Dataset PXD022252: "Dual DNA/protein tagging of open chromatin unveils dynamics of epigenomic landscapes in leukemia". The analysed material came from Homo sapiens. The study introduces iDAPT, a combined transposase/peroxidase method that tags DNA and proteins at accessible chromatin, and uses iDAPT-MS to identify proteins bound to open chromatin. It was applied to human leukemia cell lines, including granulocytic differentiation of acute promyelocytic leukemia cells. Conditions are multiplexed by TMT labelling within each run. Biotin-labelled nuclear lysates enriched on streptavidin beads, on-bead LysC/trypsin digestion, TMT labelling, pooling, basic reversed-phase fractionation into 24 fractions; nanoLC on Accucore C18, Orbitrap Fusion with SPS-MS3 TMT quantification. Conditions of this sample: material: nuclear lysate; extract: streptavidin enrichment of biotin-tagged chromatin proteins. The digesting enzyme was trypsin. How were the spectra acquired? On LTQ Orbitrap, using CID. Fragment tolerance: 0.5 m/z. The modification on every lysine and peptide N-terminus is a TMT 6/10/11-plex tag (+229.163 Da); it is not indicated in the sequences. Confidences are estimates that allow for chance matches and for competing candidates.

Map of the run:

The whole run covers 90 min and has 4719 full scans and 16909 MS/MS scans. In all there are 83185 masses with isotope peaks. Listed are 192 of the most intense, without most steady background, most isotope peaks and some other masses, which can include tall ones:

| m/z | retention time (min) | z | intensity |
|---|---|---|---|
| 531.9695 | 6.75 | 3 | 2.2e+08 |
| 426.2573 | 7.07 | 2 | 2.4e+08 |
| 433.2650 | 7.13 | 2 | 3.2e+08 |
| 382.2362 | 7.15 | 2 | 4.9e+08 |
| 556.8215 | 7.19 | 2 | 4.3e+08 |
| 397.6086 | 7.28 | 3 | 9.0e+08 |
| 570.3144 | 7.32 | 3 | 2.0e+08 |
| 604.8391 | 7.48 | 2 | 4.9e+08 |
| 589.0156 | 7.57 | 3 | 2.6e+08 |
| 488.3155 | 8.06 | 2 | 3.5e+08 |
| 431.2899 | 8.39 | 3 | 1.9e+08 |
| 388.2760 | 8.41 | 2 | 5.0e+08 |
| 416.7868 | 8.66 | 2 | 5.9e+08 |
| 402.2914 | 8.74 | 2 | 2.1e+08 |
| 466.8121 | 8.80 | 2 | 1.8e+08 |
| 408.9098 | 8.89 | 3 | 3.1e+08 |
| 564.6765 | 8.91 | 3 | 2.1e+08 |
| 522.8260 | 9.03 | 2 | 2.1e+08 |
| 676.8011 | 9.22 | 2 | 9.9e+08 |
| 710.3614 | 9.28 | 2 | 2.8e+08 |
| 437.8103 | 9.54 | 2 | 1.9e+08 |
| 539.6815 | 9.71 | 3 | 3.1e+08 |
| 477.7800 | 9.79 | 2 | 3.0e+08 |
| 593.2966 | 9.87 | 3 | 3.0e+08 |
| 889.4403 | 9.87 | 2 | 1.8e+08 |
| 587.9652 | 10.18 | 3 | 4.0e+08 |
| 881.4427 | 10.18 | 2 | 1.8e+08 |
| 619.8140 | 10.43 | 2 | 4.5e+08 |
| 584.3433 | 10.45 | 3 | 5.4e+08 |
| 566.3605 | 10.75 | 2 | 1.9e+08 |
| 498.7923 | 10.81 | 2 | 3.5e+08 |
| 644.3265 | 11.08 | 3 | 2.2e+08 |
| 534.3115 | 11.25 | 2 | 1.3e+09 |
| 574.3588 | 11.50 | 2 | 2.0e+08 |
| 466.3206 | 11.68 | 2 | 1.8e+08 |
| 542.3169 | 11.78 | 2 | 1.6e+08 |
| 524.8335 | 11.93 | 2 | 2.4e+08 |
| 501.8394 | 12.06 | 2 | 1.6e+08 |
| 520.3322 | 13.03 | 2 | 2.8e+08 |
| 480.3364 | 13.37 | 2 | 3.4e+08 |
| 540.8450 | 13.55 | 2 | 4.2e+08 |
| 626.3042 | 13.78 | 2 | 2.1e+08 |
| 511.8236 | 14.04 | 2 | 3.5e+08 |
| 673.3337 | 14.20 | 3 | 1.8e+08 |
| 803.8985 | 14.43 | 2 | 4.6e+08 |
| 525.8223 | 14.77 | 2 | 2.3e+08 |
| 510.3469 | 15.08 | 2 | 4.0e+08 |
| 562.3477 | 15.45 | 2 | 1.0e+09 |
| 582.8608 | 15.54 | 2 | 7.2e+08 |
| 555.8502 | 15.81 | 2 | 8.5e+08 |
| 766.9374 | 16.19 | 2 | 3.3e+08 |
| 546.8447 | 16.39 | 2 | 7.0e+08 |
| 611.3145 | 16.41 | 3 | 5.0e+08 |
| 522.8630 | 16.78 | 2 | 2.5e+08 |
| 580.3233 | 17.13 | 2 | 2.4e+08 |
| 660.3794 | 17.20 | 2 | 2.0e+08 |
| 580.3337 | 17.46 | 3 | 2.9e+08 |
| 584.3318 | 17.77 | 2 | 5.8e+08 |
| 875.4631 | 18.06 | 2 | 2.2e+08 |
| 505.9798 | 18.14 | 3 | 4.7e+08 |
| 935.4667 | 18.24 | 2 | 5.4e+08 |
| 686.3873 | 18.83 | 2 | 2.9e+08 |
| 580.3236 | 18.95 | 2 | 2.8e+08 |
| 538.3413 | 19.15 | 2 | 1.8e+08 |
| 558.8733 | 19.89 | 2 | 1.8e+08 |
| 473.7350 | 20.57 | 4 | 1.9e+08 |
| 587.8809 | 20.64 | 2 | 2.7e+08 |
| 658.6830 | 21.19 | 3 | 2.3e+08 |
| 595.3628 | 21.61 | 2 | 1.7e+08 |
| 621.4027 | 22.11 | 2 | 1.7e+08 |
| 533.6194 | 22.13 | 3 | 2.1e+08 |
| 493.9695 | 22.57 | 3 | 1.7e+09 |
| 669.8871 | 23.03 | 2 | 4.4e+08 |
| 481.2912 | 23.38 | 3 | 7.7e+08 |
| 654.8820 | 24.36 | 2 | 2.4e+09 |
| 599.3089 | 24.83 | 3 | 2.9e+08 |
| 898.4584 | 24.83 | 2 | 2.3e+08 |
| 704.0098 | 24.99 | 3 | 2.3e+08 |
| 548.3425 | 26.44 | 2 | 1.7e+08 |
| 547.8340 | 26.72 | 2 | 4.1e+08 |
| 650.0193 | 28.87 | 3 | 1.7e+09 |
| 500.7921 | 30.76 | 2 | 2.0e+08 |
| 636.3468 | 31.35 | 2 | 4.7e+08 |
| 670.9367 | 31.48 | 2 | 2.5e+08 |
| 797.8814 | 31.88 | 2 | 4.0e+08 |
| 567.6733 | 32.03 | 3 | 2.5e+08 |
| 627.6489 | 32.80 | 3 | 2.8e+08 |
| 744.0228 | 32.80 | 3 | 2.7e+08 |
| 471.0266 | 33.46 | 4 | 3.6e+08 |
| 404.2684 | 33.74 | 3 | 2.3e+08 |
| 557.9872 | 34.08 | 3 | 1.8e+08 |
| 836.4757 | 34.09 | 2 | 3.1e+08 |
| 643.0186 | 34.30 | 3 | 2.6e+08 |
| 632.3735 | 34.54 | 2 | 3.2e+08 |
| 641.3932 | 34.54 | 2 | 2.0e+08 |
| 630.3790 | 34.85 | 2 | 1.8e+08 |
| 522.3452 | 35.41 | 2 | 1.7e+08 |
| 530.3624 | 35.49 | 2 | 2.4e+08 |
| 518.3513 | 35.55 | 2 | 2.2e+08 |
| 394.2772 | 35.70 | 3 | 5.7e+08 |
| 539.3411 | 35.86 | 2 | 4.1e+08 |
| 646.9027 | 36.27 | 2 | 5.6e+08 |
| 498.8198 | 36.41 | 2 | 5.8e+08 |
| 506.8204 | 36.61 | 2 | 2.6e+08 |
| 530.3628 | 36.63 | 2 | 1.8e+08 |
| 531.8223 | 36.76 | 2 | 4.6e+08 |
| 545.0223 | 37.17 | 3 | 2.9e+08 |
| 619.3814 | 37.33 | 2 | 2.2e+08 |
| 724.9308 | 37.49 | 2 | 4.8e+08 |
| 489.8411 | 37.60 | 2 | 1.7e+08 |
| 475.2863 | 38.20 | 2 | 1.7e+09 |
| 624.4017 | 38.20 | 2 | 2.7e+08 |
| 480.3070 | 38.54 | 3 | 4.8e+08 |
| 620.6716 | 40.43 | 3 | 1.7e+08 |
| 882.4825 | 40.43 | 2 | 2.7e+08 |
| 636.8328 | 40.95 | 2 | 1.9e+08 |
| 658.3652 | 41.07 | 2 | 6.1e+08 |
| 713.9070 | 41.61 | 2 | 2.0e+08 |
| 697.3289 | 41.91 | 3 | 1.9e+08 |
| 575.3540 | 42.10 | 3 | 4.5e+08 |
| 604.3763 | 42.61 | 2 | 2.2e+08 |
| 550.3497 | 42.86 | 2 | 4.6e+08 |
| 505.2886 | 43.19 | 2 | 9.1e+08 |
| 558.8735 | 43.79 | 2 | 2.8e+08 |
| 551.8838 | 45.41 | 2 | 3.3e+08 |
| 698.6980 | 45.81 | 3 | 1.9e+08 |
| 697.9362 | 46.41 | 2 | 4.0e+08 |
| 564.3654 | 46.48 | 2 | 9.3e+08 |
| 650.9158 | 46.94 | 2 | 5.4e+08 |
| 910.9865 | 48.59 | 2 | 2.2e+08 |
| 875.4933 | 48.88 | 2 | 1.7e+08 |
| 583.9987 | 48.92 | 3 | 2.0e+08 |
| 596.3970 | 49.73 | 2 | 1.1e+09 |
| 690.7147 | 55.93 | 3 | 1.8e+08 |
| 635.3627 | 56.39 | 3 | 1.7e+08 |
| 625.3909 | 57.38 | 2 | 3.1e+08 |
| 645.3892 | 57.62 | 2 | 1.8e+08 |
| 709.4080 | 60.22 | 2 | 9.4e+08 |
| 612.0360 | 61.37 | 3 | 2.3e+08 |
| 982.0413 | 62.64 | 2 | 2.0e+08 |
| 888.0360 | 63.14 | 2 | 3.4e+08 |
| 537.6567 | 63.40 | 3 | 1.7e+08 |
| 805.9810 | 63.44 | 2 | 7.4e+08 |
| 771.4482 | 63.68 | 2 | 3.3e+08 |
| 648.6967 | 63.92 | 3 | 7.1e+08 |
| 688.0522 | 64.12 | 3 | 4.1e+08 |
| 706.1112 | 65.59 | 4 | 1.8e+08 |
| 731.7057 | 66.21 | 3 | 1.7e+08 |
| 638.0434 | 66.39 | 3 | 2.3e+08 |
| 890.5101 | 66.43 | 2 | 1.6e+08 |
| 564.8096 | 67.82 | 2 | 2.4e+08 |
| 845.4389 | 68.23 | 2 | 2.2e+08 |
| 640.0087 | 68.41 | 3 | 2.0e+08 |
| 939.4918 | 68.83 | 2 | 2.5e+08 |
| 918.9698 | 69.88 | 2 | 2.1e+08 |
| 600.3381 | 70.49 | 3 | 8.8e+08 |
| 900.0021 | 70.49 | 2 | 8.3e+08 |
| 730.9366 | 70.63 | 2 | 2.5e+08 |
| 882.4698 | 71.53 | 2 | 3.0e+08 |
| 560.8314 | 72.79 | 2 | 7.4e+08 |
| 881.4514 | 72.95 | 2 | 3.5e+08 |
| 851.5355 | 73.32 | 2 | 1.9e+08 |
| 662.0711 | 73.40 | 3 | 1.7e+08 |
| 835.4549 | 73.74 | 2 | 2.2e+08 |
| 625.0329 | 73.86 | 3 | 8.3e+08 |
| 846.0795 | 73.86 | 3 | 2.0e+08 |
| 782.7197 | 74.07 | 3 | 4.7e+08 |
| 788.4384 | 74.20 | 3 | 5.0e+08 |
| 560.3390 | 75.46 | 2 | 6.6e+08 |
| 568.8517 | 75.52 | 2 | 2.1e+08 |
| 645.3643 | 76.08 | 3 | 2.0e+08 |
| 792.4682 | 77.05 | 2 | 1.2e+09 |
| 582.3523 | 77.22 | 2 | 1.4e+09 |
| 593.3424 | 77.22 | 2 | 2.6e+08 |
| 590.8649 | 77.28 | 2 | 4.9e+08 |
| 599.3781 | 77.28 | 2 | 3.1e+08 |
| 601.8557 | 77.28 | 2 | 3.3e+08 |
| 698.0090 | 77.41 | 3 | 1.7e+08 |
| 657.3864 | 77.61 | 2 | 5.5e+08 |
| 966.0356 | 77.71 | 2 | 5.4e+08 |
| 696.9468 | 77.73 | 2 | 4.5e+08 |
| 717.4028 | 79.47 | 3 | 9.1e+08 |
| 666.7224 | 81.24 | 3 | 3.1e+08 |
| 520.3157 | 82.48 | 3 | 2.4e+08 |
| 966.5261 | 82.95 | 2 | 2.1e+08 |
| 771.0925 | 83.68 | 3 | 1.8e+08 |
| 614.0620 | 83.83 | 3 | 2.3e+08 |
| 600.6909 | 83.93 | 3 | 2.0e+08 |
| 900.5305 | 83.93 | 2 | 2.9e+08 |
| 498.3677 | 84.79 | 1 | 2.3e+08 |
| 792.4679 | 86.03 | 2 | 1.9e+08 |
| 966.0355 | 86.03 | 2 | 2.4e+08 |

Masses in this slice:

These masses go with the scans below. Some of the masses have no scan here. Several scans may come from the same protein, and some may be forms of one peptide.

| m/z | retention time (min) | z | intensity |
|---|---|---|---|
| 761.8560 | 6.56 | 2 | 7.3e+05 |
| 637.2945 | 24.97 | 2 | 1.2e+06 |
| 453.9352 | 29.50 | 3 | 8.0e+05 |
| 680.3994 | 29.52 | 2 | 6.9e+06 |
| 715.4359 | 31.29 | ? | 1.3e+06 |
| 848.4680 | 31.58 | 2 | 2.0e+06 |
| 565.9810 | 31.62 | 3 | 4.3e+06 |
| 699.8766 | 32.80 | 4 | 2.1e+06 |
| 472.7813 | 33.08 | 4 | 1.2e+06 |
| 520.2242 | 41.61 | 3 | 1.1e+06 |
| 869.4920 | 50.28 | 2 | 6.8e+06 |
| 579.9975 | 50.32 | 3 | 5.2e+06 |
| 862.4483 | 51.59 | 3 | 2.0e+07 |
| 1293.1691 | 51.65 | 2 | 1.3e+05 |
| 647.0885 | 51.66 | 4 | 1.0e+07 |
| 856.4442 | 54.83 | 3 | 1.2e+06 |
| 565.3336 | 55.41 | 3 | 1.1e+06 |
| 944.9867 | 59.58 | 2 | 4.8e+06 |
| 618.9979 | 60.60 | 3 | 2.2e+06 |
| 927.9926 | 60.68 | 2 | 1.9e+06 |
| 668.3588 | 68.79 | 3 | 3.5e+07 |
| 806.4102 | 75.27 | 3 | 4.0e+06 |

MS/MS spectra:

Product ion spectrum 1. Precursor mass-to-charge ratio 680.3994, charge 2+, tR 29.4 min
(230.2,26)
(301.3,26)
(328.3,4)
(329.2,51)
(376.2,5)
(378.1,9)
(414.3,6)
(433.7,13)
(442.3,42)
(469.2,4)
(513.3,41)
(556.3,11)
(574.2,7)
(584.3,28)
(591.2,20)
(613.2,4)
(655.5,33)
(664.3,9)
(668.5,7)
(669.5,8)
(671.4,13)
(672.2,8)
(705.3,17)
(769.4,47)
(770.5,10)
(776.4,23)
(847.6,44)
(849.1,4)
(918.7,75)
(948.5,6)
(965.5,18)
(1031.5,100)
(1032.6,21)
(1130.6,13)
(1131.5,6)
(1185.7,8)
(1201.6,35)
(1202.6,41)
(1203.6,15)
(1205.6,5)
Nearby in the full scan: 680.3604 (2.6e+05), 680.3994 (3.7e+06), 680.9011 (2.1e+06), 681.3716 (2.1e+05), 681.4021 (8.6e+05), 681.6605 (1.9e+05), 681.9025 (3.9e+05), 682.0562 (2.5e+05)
Sequences that fit:
#1 VLAAANPVYGR 0.99
Source protein: DNA replication licensing factor MCM3 (MCM3, P25205)
Peak assignments:
m/z 591.2: y5
m/z 705.3: y6
m/z 776.4: y7
m/z 847.6: y8
m/z 918.7: y9
m/z 1031.5: y10
m/z 329.2: b1
m/z 442.3: b2
m/z 513.3: b3
m/z 584.3: b4
m/z 655.5: b5
m/z 769.4: b6
m/z 965.5: b8
m/z 1185.7: b10
m/z 378.1: y3-NH3
m/z 574.2: y5-NH3
m/z 948.5: b8-NH3
m/z 301.3: a1
m/z 414.3: a2
m/z 556.3: a4
m/z 671.4: prec-H2O^2
m/z 770.5: b6+i
m/z 1032.6: y10+i

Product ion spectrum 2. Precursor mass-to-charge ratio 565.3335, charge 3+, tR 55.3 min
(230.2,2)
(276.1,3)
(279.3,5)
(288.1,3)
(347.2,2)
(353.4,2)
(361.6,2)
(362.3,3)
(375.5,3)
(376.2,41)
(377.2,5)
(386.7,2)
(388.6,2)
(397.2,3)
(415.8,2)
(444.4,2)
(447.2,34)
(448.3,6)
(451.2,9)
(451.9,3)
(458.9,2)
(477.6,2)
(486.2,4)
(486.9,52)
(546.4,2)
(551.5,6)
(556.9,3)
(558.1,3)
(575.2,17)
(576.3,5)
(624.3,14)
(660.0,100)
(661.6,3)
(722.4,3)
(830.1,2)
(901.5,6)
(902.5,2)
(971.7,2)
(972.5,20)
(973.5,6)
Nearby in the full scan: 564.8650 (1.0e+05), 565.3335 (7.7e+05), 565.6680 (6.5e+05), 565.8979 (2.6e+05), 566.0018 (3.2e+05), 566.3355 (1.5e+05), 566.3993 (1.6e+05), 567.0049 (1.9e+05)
Sequences that fit:
#1 LTSQLEAFQAK 0.99
Source protein: Coiled-coil domain-containing protein 69 (CCDC69, A6NI79)
Peak assignments:
m/z 376.2: y1
m/z 447.2: y2
m/z 575.2: y3
m/z 288.1: y3^2
m/z 722.4: y4
m/z 397.2: y5^2
m/z 386.7: b5^2
m/z 901.5: b6
m/z 451.2: b6^2
m/z 972.5: b7
m/z 486.9: b7^2
m/z 624.3: b9^2
m/z 660.0: b10^2
m/z 377.2: y1+i
m/z 448.3: y2+i
m/z 576.3: y3+i
m/z 902.5: b6+i
m/z 973.5: b7+i

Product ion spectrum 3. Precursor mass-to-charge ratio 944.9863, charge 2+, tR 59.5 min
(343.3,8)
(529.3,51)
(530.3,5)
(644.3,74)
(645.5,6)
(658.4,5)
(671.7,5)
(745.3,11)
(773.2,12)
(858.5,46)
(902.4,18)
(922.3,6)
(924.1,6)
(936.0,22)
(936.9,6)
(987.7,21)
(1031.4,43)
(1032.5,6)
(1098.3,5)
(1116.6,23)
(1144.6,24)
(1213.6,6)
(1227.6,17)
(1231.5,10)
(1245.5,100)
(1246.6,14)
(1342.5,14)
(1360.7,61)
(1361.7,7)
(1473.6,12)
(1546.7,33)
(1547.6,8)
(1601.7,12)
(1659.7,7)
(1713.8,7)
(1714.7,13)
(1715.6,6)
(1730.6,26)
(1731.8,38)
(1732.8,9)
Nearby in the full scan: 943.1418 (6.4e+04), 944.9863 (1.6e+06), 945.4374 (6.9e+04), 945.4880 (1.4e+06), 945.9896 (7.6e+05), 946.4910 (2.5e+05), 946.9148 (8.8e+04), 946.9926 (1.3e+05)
Sequences that fit:
#1 LGEDEEELSELQLR 0.99
Source protein: Zinc finger C3H1 domain-containing protein (ZFC3H1, O60293)
Peak assignments:
m/z 658.4: y5
m/z 858.5: y7
m/z 987.7: y8
m/z 1116.6: y9
m/z 1245.5: y10
m/z 1360.7: y11
m/z 1546.7: y13
m/z 343.3: b1
m/z 644.3: b4
m/z 902.4: b6
m/z 1031.4: b7
m/z 1144.6: b8
m/z 1231.5: b9
m/z 1473.6: b11
m/z 1601.7: b12
m/z 1714.7: b13
m/z 1227.6: y10-H2O
m/z 671.7: y11-H2O^2
m/z 1213.6: b9-H2O
m/z 529.3: y4 or b3
m/z 745.3: y6 or a5
m/z 1342.5: b10-H2O or y11-H2O
m/z 936.0: prec-H2O^2
m/z 1032.5: b7+i
m/z 1246.6: y10+i
m/z 1361.7: y11+i
m/z 1547.6: y13+i
m/z 1715.6: b13+i

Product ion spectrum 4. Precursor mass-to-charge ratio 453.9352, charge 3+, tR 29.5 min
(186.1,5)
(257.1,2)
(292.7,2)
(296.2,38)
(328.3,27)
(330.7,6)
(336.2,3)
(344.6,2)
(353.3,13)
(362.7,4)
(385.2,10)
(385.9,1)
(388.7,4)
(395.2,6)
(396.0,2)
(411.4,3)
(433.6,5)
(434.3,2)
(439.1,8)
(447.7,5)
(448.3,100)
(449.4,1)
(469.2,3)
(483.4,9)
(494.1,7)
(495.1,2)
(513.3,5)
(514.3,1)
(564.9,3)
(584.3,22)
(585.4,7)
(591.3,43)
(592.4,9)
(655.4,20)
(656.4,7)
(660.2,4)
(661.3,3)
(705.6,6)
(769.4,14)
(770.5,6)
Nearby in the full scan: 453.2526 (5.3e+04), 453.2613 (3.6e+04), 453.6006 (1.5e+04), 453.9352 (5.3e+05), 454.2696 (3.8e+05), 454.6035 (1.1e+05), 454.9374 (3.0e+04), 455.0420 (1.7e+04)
The same neutral mass as scan 1, in a different charge state and at about the same time. The peaks in common include scan 1's b3, b4, b5, b6 and y5.
Sequences that fit:
#1 VLAAANPVYGR 0.99
Source protein: DNA replication licensing factor MCM3 (MCM3, P25205)
Peak assignments:
m/z 395.2: y3
m/z 494.1: y4
m/z 591.3: y5
m/z 296.2: y5^2
m/z 353.3: y6^2
m/z 388.7: y7^2
m/z 513.3: b3
m/z 584.3: b4
m/z 655.4: b5
m/z 328.3: b5^2
m/z 769.4: b6
m/z 385.2: b6^2
m/z 483.4: b8^2
m/z 564.9: b9^2
m/z 448.3: prec-H2O^3
m/z 495.1: y4+i
m/z 514.3: b3+i
m/z 585.4: b4+i
m/z 592.4: y5+i
m/z 656.4: b5+i
m/z 770.5: b6+i

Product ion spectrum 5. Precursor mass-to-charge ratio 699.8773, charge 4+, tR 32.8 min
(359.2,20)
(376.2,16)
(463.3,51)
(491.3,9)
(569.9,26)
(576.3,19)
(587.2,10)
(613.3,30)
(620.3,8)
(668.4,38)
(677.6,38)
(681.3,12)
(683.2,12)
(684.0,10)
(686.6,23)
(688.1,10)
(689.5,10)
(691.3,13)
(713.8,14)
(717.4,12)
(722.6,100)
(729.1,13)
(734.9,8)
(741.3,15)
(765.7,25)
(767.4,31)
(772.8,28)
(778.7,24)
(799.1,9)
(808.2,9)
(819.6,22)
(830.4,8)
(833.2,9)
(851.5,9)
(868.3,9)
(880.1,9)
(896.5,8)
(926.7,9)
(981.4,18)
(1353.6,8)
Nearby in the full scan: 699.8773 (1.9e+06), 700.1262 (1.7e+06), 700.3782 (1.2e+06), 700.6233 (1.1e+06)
Sequences that fit:
#1 QNPVVEQNSQPPSGLSSNQLSK 0.90
Source protein: Transcription intermediary factor 1-alpha (TRIM24, O15164)
Peak assignments:
m/z 376.2: y1
m/z 463.3: y2
m/z 576.3: y3
m/z 722.6: y12^2
m/z 830.4: y14^2
m/z 668.4: b4
m/z 767.4: b5
m/z 896.5: b6
m/z 569.9: b8^2
m/z 613.3: b9^2
m/z 1353.6: b10
m/z 677.6: b10^2
m/z 359.2: y1-NH3

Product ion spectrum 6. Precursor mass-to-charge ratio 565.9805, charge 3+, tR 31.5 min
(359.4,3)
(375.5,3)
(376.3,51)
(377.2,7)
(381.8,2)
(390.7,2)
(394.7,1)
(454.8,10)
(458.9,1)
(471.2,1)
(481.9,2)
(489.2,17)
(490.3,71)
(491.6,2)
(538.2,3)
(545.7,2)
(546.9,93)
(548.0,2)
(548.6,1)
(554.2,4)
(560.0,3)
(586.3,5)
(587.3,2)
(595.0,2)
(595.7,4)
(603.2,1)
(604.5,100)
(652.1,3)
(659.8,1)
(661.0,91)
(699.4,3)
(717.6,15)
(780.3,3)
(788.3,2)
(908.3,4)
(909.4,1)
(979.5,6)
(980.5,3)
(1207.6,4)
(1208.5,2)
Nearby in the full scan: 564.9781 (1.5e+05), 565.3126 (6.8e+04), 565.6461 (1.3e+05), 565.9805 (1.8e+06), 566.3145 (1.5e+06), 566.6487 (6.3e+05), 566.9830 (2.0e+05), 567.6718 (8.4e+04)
Sequences that fit:
#1 YDGSQQALDLK 0.99
Source protein: Nuclear RNA export factor 1 (NXF1, Q9UBU9)
Peak assignments:
m/z 376.3: y1
m/z 489.2: y2
m/z 717.6: y4
m/z 595.0: y9^2
m/z 780.3: b5
m/z 908.3: b6
m/z 454.8: b6^2
m/z 979.5: b7
m/z 490.3: b7^2
m/z 546.9: b8^2
m/z 1207.6: b9
m/z 661.0: b10^2
m/z 699.4: y4-H2O
m/z 604.5: y3 or b9^2
m/z 560.0: prec-H2O^3
m/z 377.2: y1+i
m/z 909.4: b6+i
m/z 980.5: b7+i
m/z 1208.5: b9+i

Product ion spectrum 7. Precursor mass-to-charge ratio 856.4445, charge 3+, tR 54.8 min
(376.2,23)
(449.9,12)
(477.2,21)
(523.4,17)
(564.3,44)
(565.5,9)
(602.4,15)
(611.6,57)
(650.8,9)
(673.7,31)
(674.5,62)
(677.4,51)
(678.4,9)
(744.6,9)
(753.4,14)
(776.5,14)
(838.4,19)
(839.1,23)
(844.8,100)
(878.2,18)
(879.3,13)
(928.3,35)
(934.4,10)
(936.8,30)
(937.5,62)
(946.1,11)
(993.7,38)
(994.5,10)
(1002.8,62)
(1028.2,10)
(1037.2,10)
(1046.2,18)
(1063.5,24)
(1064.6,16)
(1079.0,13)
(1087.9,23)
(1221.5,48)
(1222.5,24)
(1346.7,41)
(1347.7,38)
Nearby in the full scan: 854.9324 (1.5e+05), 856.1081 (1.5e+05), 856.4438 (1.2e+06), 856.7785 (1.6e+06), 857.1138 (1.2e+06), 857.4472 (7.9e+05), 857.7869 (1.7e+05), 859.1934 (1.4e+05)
Sequences that fit:
#1 AASADSTTEGTPADGFT[Dehydrated]VLSTK 0.20
#2 AASADSTTEGTPAD[Dehydrated]GFTVLSTK 0.10
Too few site-determining ions to place the modification firmly.
Source protein: Core histone macro-H2A.1 (MACROH2A1, O75367), if the peptide is right
Peak assignments (first sequence):
m/z 376.2: y1
m/z 477.2: y2
m/z 564.3: y3
m/z 677.4: y4
m/z 776.5: y5
m/z 1346.7: y11
m/z 673.7: y11^2
m/z 934.4: b8
m/z 1063.5: b9
m/z 1221.5: b11
m/z 611.6: b11^2
m/z 946.1: b18^2
m/z 1002.8: b19^2
m/z 602.4: b11-H2O^2
m/z 650.8: b12-H2O^2
m/z 936.8: b18-H2O^2
m/z 993.7: b19-H2O^2
m/z 1037.2: b20-H2O^2
m/z 1046.2: b20^2 or y19-H2O^2
m/z 1087.9: b21-H2O^2 or b21-NH3^2
m/z 565.5: y3+i
m/z 678.4: y4+i
m/z 1064.6: b9+i
m/z 1222.5: b11+i
m/z 1347.7: y11+i

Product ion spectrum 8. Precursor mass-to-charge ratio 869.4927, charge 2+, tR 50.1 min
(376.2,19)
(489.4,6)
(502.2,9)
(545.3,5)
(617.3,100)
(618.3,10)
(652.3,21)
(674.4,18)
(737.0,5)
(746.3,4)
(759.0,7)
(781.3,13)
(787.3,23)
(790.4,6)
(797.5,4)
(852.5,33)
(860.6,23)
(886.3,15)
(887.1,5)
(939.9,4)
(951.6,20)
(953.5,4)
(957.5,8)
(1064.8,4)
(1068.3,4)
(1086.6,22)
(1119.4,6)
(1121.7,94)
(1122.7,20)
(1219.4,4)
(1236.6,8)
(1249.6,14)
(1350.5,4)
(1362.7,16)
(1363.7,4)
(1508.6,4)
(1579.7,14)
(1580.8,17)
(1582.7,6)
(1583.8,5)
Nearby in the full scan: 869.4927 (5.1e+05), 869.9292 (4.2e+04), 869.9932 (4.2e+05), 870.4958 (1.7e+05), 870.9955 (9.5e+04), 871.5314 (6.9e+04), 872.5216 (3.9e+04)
Sequences that fit:
#1 SANDGIVAEYLK 0.99
Source protein: Zinc finger C3H1 domain-containing protein (ZFC3H1, O60293)
Peak assignments:
m/z 376.2: y1
m/z 489.4: y2
m/z 652.3: y3
m/z 781.3: y4
m/z 852.5: y5
m/z 951.6: y6
m/z 1064.8: y7
m/z 1121.7: y8
m/z 1236.6: y9
m/z 1350.5: y10
m/z 502.2: b3
m/z 617.3: b4
m/z 674.4: b5
m/z 787.3: b6
m/z 886.3: b7
m/z 957.5: b8
m/z 1086.6: b9
m/z 1249.6: b10
m/z 1362.7: b11
m/z 1068.3: b9-H2O
m/z 860.6: prec-H2O^2
m/z 618.3: b4+i
m/z 887.1: b7+i
m/z 1122.7: y8+i
m/z 1363.7: b11+i

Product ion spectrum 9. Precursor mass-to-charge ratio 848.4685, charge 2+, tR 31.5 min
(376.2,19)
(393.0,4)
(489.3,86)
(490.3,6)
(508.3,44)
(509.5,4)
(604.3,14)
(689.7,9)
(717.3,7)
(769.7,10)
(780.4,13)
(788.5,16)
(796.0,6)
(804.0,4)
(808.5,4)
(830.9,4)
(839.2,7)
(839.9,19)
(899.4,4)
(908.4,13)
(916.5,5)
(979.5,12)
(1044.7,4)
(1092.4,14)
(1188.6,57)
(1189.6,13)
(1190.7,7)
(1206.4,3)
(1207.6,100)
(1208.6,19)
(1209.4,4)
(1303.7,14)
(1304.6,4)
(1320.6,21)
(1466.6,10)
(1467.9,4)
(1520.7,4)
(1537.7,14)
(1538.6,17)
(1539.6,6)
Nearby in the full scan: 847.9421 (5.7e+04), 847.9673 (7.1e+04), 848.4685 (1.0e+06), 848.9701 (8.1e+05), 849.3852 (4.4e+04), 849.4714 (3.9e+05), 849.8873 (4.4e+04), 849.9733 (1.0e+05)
The same neutral mass as scan 6, in a different charge state and at about the same time. Shared peaks include scan 6's b5, b6, b7, b9, y1, y2 and y4.
Sequences that fit:
#1 YDGSQQALDLK 0.99
Source protein: Nuclear RNA export factor 1 (NXF1, Q9UBU9)
Peak assignments:
m/z 376.2: y1
m/z 489.3: y2
m/z 604.3: y3
m/z 717.3: y4
m/z 788.5: y5
m/z 916.5: y6
m/z 1044.7: y7
m/z 1188.6: y9
m/z 1303.7: y10
m/z 508.3: b2
m/z 780.4: b5
m/z 908.4: b6
m/z 979.5: b7
m/z 1092.4: b8
m/z 1207.6: b9
m/z 1320.6: b10
m/z 899.4: y6-NH3
m/z 1189.6: y9+i
m/z 1208.6: b9+i
m/z 1304.6: y10+i

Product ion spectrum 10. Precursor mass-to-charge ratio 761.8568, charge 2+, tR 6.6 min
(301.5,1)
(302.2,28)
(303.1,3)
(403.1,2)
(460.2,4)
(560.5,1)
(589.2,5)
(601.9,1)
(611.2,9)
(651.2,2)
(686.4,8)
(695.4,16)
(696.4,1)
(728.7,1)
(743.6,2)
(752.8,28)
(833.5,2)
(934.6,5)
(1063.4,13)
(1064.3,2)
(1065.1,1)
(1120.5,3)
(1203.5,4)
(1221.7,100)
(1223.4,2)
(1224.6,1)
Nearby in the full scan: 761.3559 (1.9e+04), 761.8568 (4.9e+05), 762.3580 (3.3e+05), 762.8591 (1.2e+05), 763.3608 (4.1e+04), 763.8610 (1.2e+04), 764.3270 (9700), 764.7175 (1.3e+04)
Sequences that fit:
#1 AASADSTTEGTPAD 0.99
Source protein: Core histone macro-H2A.1 (MACROH2A1, O75367)
Peak assignments:
m/z 302.2: y3
m/z 403.1: y4
m/z 460.2: y5
m/z 589.2: y6
m/z 833.5: b7
m/z 934.6: b8
m/z 1063.4: b9
m/z 1120.5: b10
m/z 1221.7: b11
m/z 1203.5: b11-H2O
m/z 752.8: prec-H2O^2

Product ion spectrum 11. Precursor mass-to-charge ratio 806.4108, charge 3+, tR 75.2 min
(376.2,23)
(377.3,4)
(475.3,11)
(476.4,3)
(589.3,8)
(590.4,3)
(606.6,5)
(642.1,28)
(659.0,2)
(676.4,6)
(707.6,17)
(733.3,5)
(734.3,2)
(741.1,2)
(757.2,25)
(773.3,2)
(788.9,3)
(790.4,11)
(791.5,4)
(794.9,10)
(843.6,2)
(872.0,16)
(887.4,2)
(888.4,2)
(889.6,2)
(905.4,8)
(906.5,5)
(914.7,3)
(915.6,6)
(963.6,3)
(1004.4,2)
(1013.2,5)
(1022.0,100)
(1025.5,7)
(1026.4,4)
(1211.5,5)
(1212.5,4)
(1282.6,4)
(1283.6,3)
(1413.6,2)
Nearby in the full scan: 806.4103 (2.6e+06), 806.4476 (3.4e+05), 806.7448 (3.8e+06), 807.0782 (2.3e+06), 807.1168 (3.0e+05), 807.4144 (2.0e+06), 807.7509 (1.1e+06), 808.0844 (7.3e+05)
Sequences that fit:
#1 PFSEYTAWAMVDGGSNVK 0.99
Source protein: Golgi-resident adenosine 3',5'-bisphosphate 3'-phosphatase (BPNT2, Q9NX62)
Peak assignments:
m/z 376.2: y1
m/z 475.3: y2
m/z 589.3: y3
m/z 676.4: y4
m/z 733.3: y5
m/z 790.4: y6
m/z 905.4: y7
m/z 1004.4: y8
m/z 1025.5: b7
m/z 1211.5: b8
m/z 1282.6: b9
m/z 642.1: b9^2
m/z 1413.6: b10
m/z 707.6: b10^2
m/z 757.2: b11^2
m/z 1022.0: b17^2
m/z 887.4: y7-H2O
m/z 377.3: y1+i
m/z 476.4: y2+i
m/z 590.4: y3+i
m/z 734.3: y5+i
m/z 791.5: y6+i
m/z 906.5: y7+i
m/z 1026.4: b7+i
m/z 1212.5: b8+i
m/z 1283.6: b9+i

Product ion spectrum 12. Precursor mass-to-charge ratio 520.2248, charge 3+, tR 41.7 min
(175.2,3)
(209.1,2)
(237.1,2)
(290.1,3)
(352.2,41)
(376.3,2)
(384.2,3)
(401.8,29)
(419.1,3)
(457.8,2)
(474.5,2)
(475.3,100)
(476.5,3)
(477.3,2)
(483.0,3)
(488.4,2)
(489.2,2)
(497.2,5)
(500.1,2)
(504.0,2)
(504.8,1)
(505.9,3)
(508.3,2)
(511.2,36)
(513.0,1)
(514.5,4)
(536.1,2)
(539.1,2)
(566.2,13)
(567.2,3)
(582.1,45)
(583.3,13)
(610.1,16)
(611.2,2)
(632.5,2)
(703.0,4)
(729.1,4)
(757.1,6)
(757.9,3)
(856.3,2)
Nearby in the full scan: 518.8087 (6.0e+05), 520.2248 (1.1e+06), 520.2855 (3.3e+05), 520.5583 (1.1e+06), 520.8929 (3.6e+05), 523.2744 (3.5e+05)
Sequences that fit: none found

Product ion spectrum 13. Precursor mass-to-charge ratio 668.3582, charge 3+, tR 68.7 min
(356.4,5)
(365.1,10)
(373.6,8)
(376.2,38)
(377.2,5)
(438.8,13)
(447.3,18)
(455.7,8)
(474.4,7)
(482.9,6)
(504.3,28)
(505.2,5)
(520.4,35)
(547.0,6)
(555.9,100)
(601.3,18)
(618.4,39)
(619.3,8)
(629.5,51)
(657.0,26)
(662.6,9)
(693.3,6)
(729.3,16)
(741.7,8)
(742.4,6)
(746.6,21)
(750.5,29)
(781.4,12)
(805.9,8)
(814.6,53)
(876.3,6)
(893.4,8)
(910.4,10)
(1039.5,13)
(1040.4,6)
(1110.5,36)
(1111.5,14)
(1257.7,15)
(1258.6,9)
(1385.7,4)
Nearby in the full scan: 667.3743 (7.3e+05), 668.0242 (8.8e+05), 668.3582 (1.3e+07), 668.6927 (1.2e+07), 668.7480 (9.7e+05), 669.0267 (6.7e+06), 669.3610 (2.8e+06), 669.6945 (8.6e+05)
Sequences that fit:
#1 YQFIEEAFQNQK 0.50
#2 YQFLEEAFQNQK 0.50
The sequence fits with Ile and with Leu.
Source protein: Transcription intermediary factor 1-alpha (TRIM24, O15164) (or a close relative)
Peak assignments (first sequence):
m/z 376.2: y1
m/z 618.4: y3
m/z 746.6: y4
m/z 373.6: y4^2
m/z 447.3: y5^2
m/z 482.9: y6^2
m/z 805.9: y11^2
m/z 781.4: b4
m/z 910.4: b5
m/z 455.7: b5^2
m/z 1039.5: b6
m/z 520.4: b6^2
m/z 1110.5: b7
m/z 555.9: b7^2
m/z 1257.7: b8
m/z 629.5: b8^2
m/z 1385.7: b9
m/z 693.3: b9^2
m/z 750.5: b10^2
m/z 814.6: b11^2
m/z 601.3: y3-NH3
m/z 729.3: y4-NH3
m/z 504.3: y2 or b2-NH3
m/z 662.6: prec-H2O^3
m/z 377.2: y1+i
m/z 619.3: y3+i
m/z 1040.4: b6+i
m/z 1111.5: b7+i
m/z 1258.6: b8+i

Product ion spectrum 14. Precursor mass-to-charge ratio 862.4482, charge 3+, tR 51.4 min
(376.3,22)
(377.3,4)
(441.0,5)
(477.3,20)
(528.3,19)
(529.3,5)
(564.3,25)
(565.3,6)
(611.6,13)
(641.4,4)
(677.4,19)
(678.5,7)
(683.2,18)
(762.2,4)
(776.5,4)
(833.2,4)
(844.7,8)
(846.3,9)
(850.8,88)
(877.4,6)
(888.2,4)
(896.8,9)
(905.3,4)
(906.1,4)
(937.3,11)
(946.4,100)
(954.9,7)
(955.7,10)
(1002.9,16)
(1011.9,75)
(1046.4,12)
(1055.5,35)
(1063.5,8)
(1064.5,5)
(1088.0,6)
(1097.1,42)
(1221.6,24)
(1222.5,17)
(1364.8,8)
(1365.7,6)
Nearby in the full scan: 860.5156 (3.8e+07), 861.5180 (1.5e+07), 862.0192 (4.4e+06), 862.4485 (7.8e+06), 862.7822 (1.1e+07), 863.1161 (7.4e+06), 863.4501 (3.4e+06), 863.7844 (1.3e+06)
Relative to scan 10, this peptide measures about 1062.62 Da heavier. Shared peaks include that scan's b7, b9 and b11. Shifted by that mass: scan 10's y3 to 1364.8 (y11 here).
Sequences that fit:
#1 AASADSTTEGTPADGFTVLSTK 0.90
Source protein: Core histone macro-H2A.1 (MACROH2A1, O75367)
Peak assignments:
m/z 376.3: y1
m/z 477.3: y2
m/z 564.3: y3
m/z 677.4: y4
m/z 776.5: y5
m/z 1364.8: y11
m/z 683.2: y11^2
m/z 762.2: y13^2
m/z 833.2: b7
m/z 1063.5: b9
m/z 1221.6: b11
m/z 611.6: b11^2
m/z 905.3: b17^2
m/z 954.9: b18^2
m/z 1011.9: b19^2
m/z 946.4: b18-H2O^2
m/z 377.3: y1+i
m/z 565.3: y3+i
m/z 678.5: y4+i
m/z 1064.5: b9+i
m/z 1222.5: b11+i
m/z 1365.7: y11+i

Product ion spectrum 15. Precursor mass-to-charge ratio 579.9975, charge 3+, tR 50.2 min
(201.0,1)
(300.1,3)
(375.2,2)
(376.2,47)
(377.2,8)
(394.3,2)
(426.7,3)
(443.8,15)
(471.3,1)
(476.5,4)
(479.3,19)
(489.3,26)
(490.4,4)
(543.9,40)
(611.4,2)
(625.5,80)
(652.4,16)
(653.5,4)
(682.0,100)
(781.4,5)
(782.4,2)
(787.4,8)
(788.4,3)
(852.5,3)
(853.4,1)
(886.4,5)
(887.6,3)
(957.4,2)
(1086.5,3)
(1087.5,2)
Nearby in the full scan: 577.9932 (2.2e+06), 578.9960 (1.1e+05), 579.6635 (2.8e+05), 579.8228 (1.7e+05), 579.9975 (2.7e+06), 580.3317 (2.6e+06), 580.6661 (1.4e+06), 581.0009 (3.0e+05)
The same neutral mass as scan 8, in a different charge state and at about the same time. The peaks in common include that scan's b7, b8, b9, y1, y2, y3, y4 and y5.
Sequences that fit:
#1 SANDGIVAEYLK 0.99
Source protein: Zinc finger C3H1 domain-containing protein (ZFC3H1, O60293)
Peak assignments:
m/z 376.2: y1
m/z 489.3: y2
m/z 652.4: y3
m/z 781.4: y4
m/z 852.5: y5
m/z 426.7: y5^2
m/z 476.5: y6^2
m/z 787.4: b6
m/z 886.4: b7
m/z 443.8: b7^2
m/z 957.4: b8
m/z 479.3: b8^2
m/z 1086.5: b9
m/z 543.9: b9^2
m/z 625.5: b10^2
m/z 682.0: b11^2
m/z 471.3: y2-H2O
m/z 377.2: y1+i
m/z 490.4: y2+i
m/z 653.5: y3+i
m/z 782.4: y4+i
m/z 788.4: b6+i
m/z 853.4: y5+i
m/z 887.6: b7+i
m/z 1087.5: b9+i

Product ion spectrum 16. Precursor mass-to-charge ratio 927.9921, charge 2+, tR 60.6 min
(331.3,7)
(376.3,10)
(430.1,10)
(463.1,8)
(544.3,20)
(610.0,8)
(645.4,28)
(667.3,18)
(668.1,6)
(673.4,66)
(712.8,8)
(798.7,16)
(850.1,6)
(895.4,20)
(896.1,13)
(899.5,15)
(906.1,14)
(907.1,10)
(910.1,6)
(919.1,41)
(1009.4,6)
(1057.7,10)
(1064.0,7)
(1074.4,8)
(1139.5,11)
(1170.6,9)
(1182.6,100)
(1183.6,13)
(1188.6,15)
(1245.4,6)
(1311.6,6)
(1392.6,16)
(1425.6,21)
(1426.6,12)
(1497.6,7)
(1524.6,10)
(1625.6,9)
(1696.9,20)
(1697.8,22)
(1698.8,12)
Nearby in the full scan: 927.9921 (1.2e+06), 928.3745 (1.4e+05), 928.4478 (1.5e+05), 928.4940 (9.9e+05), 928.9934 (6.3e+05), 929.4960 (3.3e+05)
Sequences that fit:
#1 TVNEPWTMGFSK 0.99
Source protein: Cap-specific mRNA (nucleoside-2'-O-)-methyltransferase 1 (CMTR1, Q8N1G2)
Peak assignments:
m/z 376.3: y1
m/z 463.1: y2
m/z 667.3: y4
m/z 798.7: y5
m/z 899.5: y6
m/z 1182.6: y8
m/z 1311.6: y9
m/z 1425.6: y10
m/z 1524.6: y11
m/z 331.3: b1
m/z 430.1: b2
m/z 544.3: b3
m/z 673.4: b4
m/z 1057.7: b7
m/z 1188.6: b8
m/z 1245.4: b9
m/z 1392.6: b10
m/z 1170.6: b8-H2O
m/z 645.4: a4
m/z 919.1: prec-H2O^2
m/z 668.1: y4+i
m/z 1183.6: y8+i
m/z 1426.6: y10+i

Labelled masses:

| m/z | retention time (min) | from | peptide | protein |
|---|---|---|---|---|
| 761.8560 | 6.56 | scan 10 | AASADSTTEGTPAD | MACROH2A1 |
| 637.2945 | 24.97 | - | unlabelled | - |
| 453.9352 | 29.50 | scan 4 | VLAAANPVYGR | MCM3 |
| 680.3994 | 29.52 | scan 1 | VLAAANPVYGR | MCM3 |
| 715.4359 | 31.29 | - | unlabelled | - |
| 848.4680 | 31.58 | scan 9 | YDGSQQALDLK | NXF1 |
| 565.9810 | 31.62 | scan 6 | YDGSQQALDLK | NXF1 |
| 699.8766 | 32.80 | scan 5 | QNPVVEQNSQPPSGLSSNQLSK | TRIM24 |
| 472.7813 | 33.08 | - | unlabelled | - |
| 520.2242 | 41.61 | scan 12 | unlabelled | - |
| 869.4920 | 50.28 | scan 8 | SANDGIVAEYLK | ZFC3H1 |
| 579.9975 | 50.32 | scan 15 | SANDGIVAEYLK | ZFC3H1 |
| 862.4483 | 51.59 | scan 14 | AASADSTTEGTPADGFTVLSTK | MACROH2A1 |
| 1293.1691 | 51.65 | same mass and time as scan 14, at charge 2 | AASADSTTEGTPADGFTVLSTK | MACROH2A1 |
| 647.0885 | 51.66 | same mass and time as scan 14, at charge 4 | AASADSTTEGTPADGFTVLSTK | MACROH2A1 |
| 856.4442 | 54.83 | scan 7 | AASADSTTEGTPADGFT[Dehydrated]VLSTK (only a guess) | MACROH2A1, if the peptide is right |
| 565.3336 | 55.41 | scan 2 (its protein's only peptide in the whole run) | LTSQLEAFQAK | CCDC69 (rests on one peptide) |
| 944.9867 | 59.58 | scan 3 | LGEDEEELSELQLR | ZFC3H1 |
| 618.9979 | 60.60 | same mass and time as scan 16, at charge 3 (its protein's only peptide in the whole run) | TVNEPWTMGFSK | CMTR1 (rests on one peptide) |
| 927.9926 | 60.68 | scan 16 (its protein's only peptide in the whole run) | TVNEPWTMGFSK | CMTR1 (rests on one peptide) |
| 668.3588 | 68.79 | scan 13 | YQFIEEAFQNQK (I or L uncertain) | TRIM24 (or a close relative) |
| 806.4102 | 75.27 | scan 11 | PFSEYTAWAMVDGGSNVK | BPNT2 |

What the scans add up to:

- Scans 3, 8 and 15: 2 peptides of Zinc finger C3H1 domain-containing protein (ZFC3H1, O60293). These scans cover residues 362-375 and 1507-1518 of its 1989 residues.
- Scans 5 and 13: 2 peptides of Transcription intermediary factor 1-alpha (TRIM24, O15164). These scans cover residues 256-267 and 437-458 of its 1050 residues. 1 of the peptides could also come from a close relative.
- Scans 10 and 14: 2 peptides of Core histone macro-H2A.1 (MACROH2A1, O75367). These scans cover residues 168-189 of its 369 residues. Scan 7 may belong here too.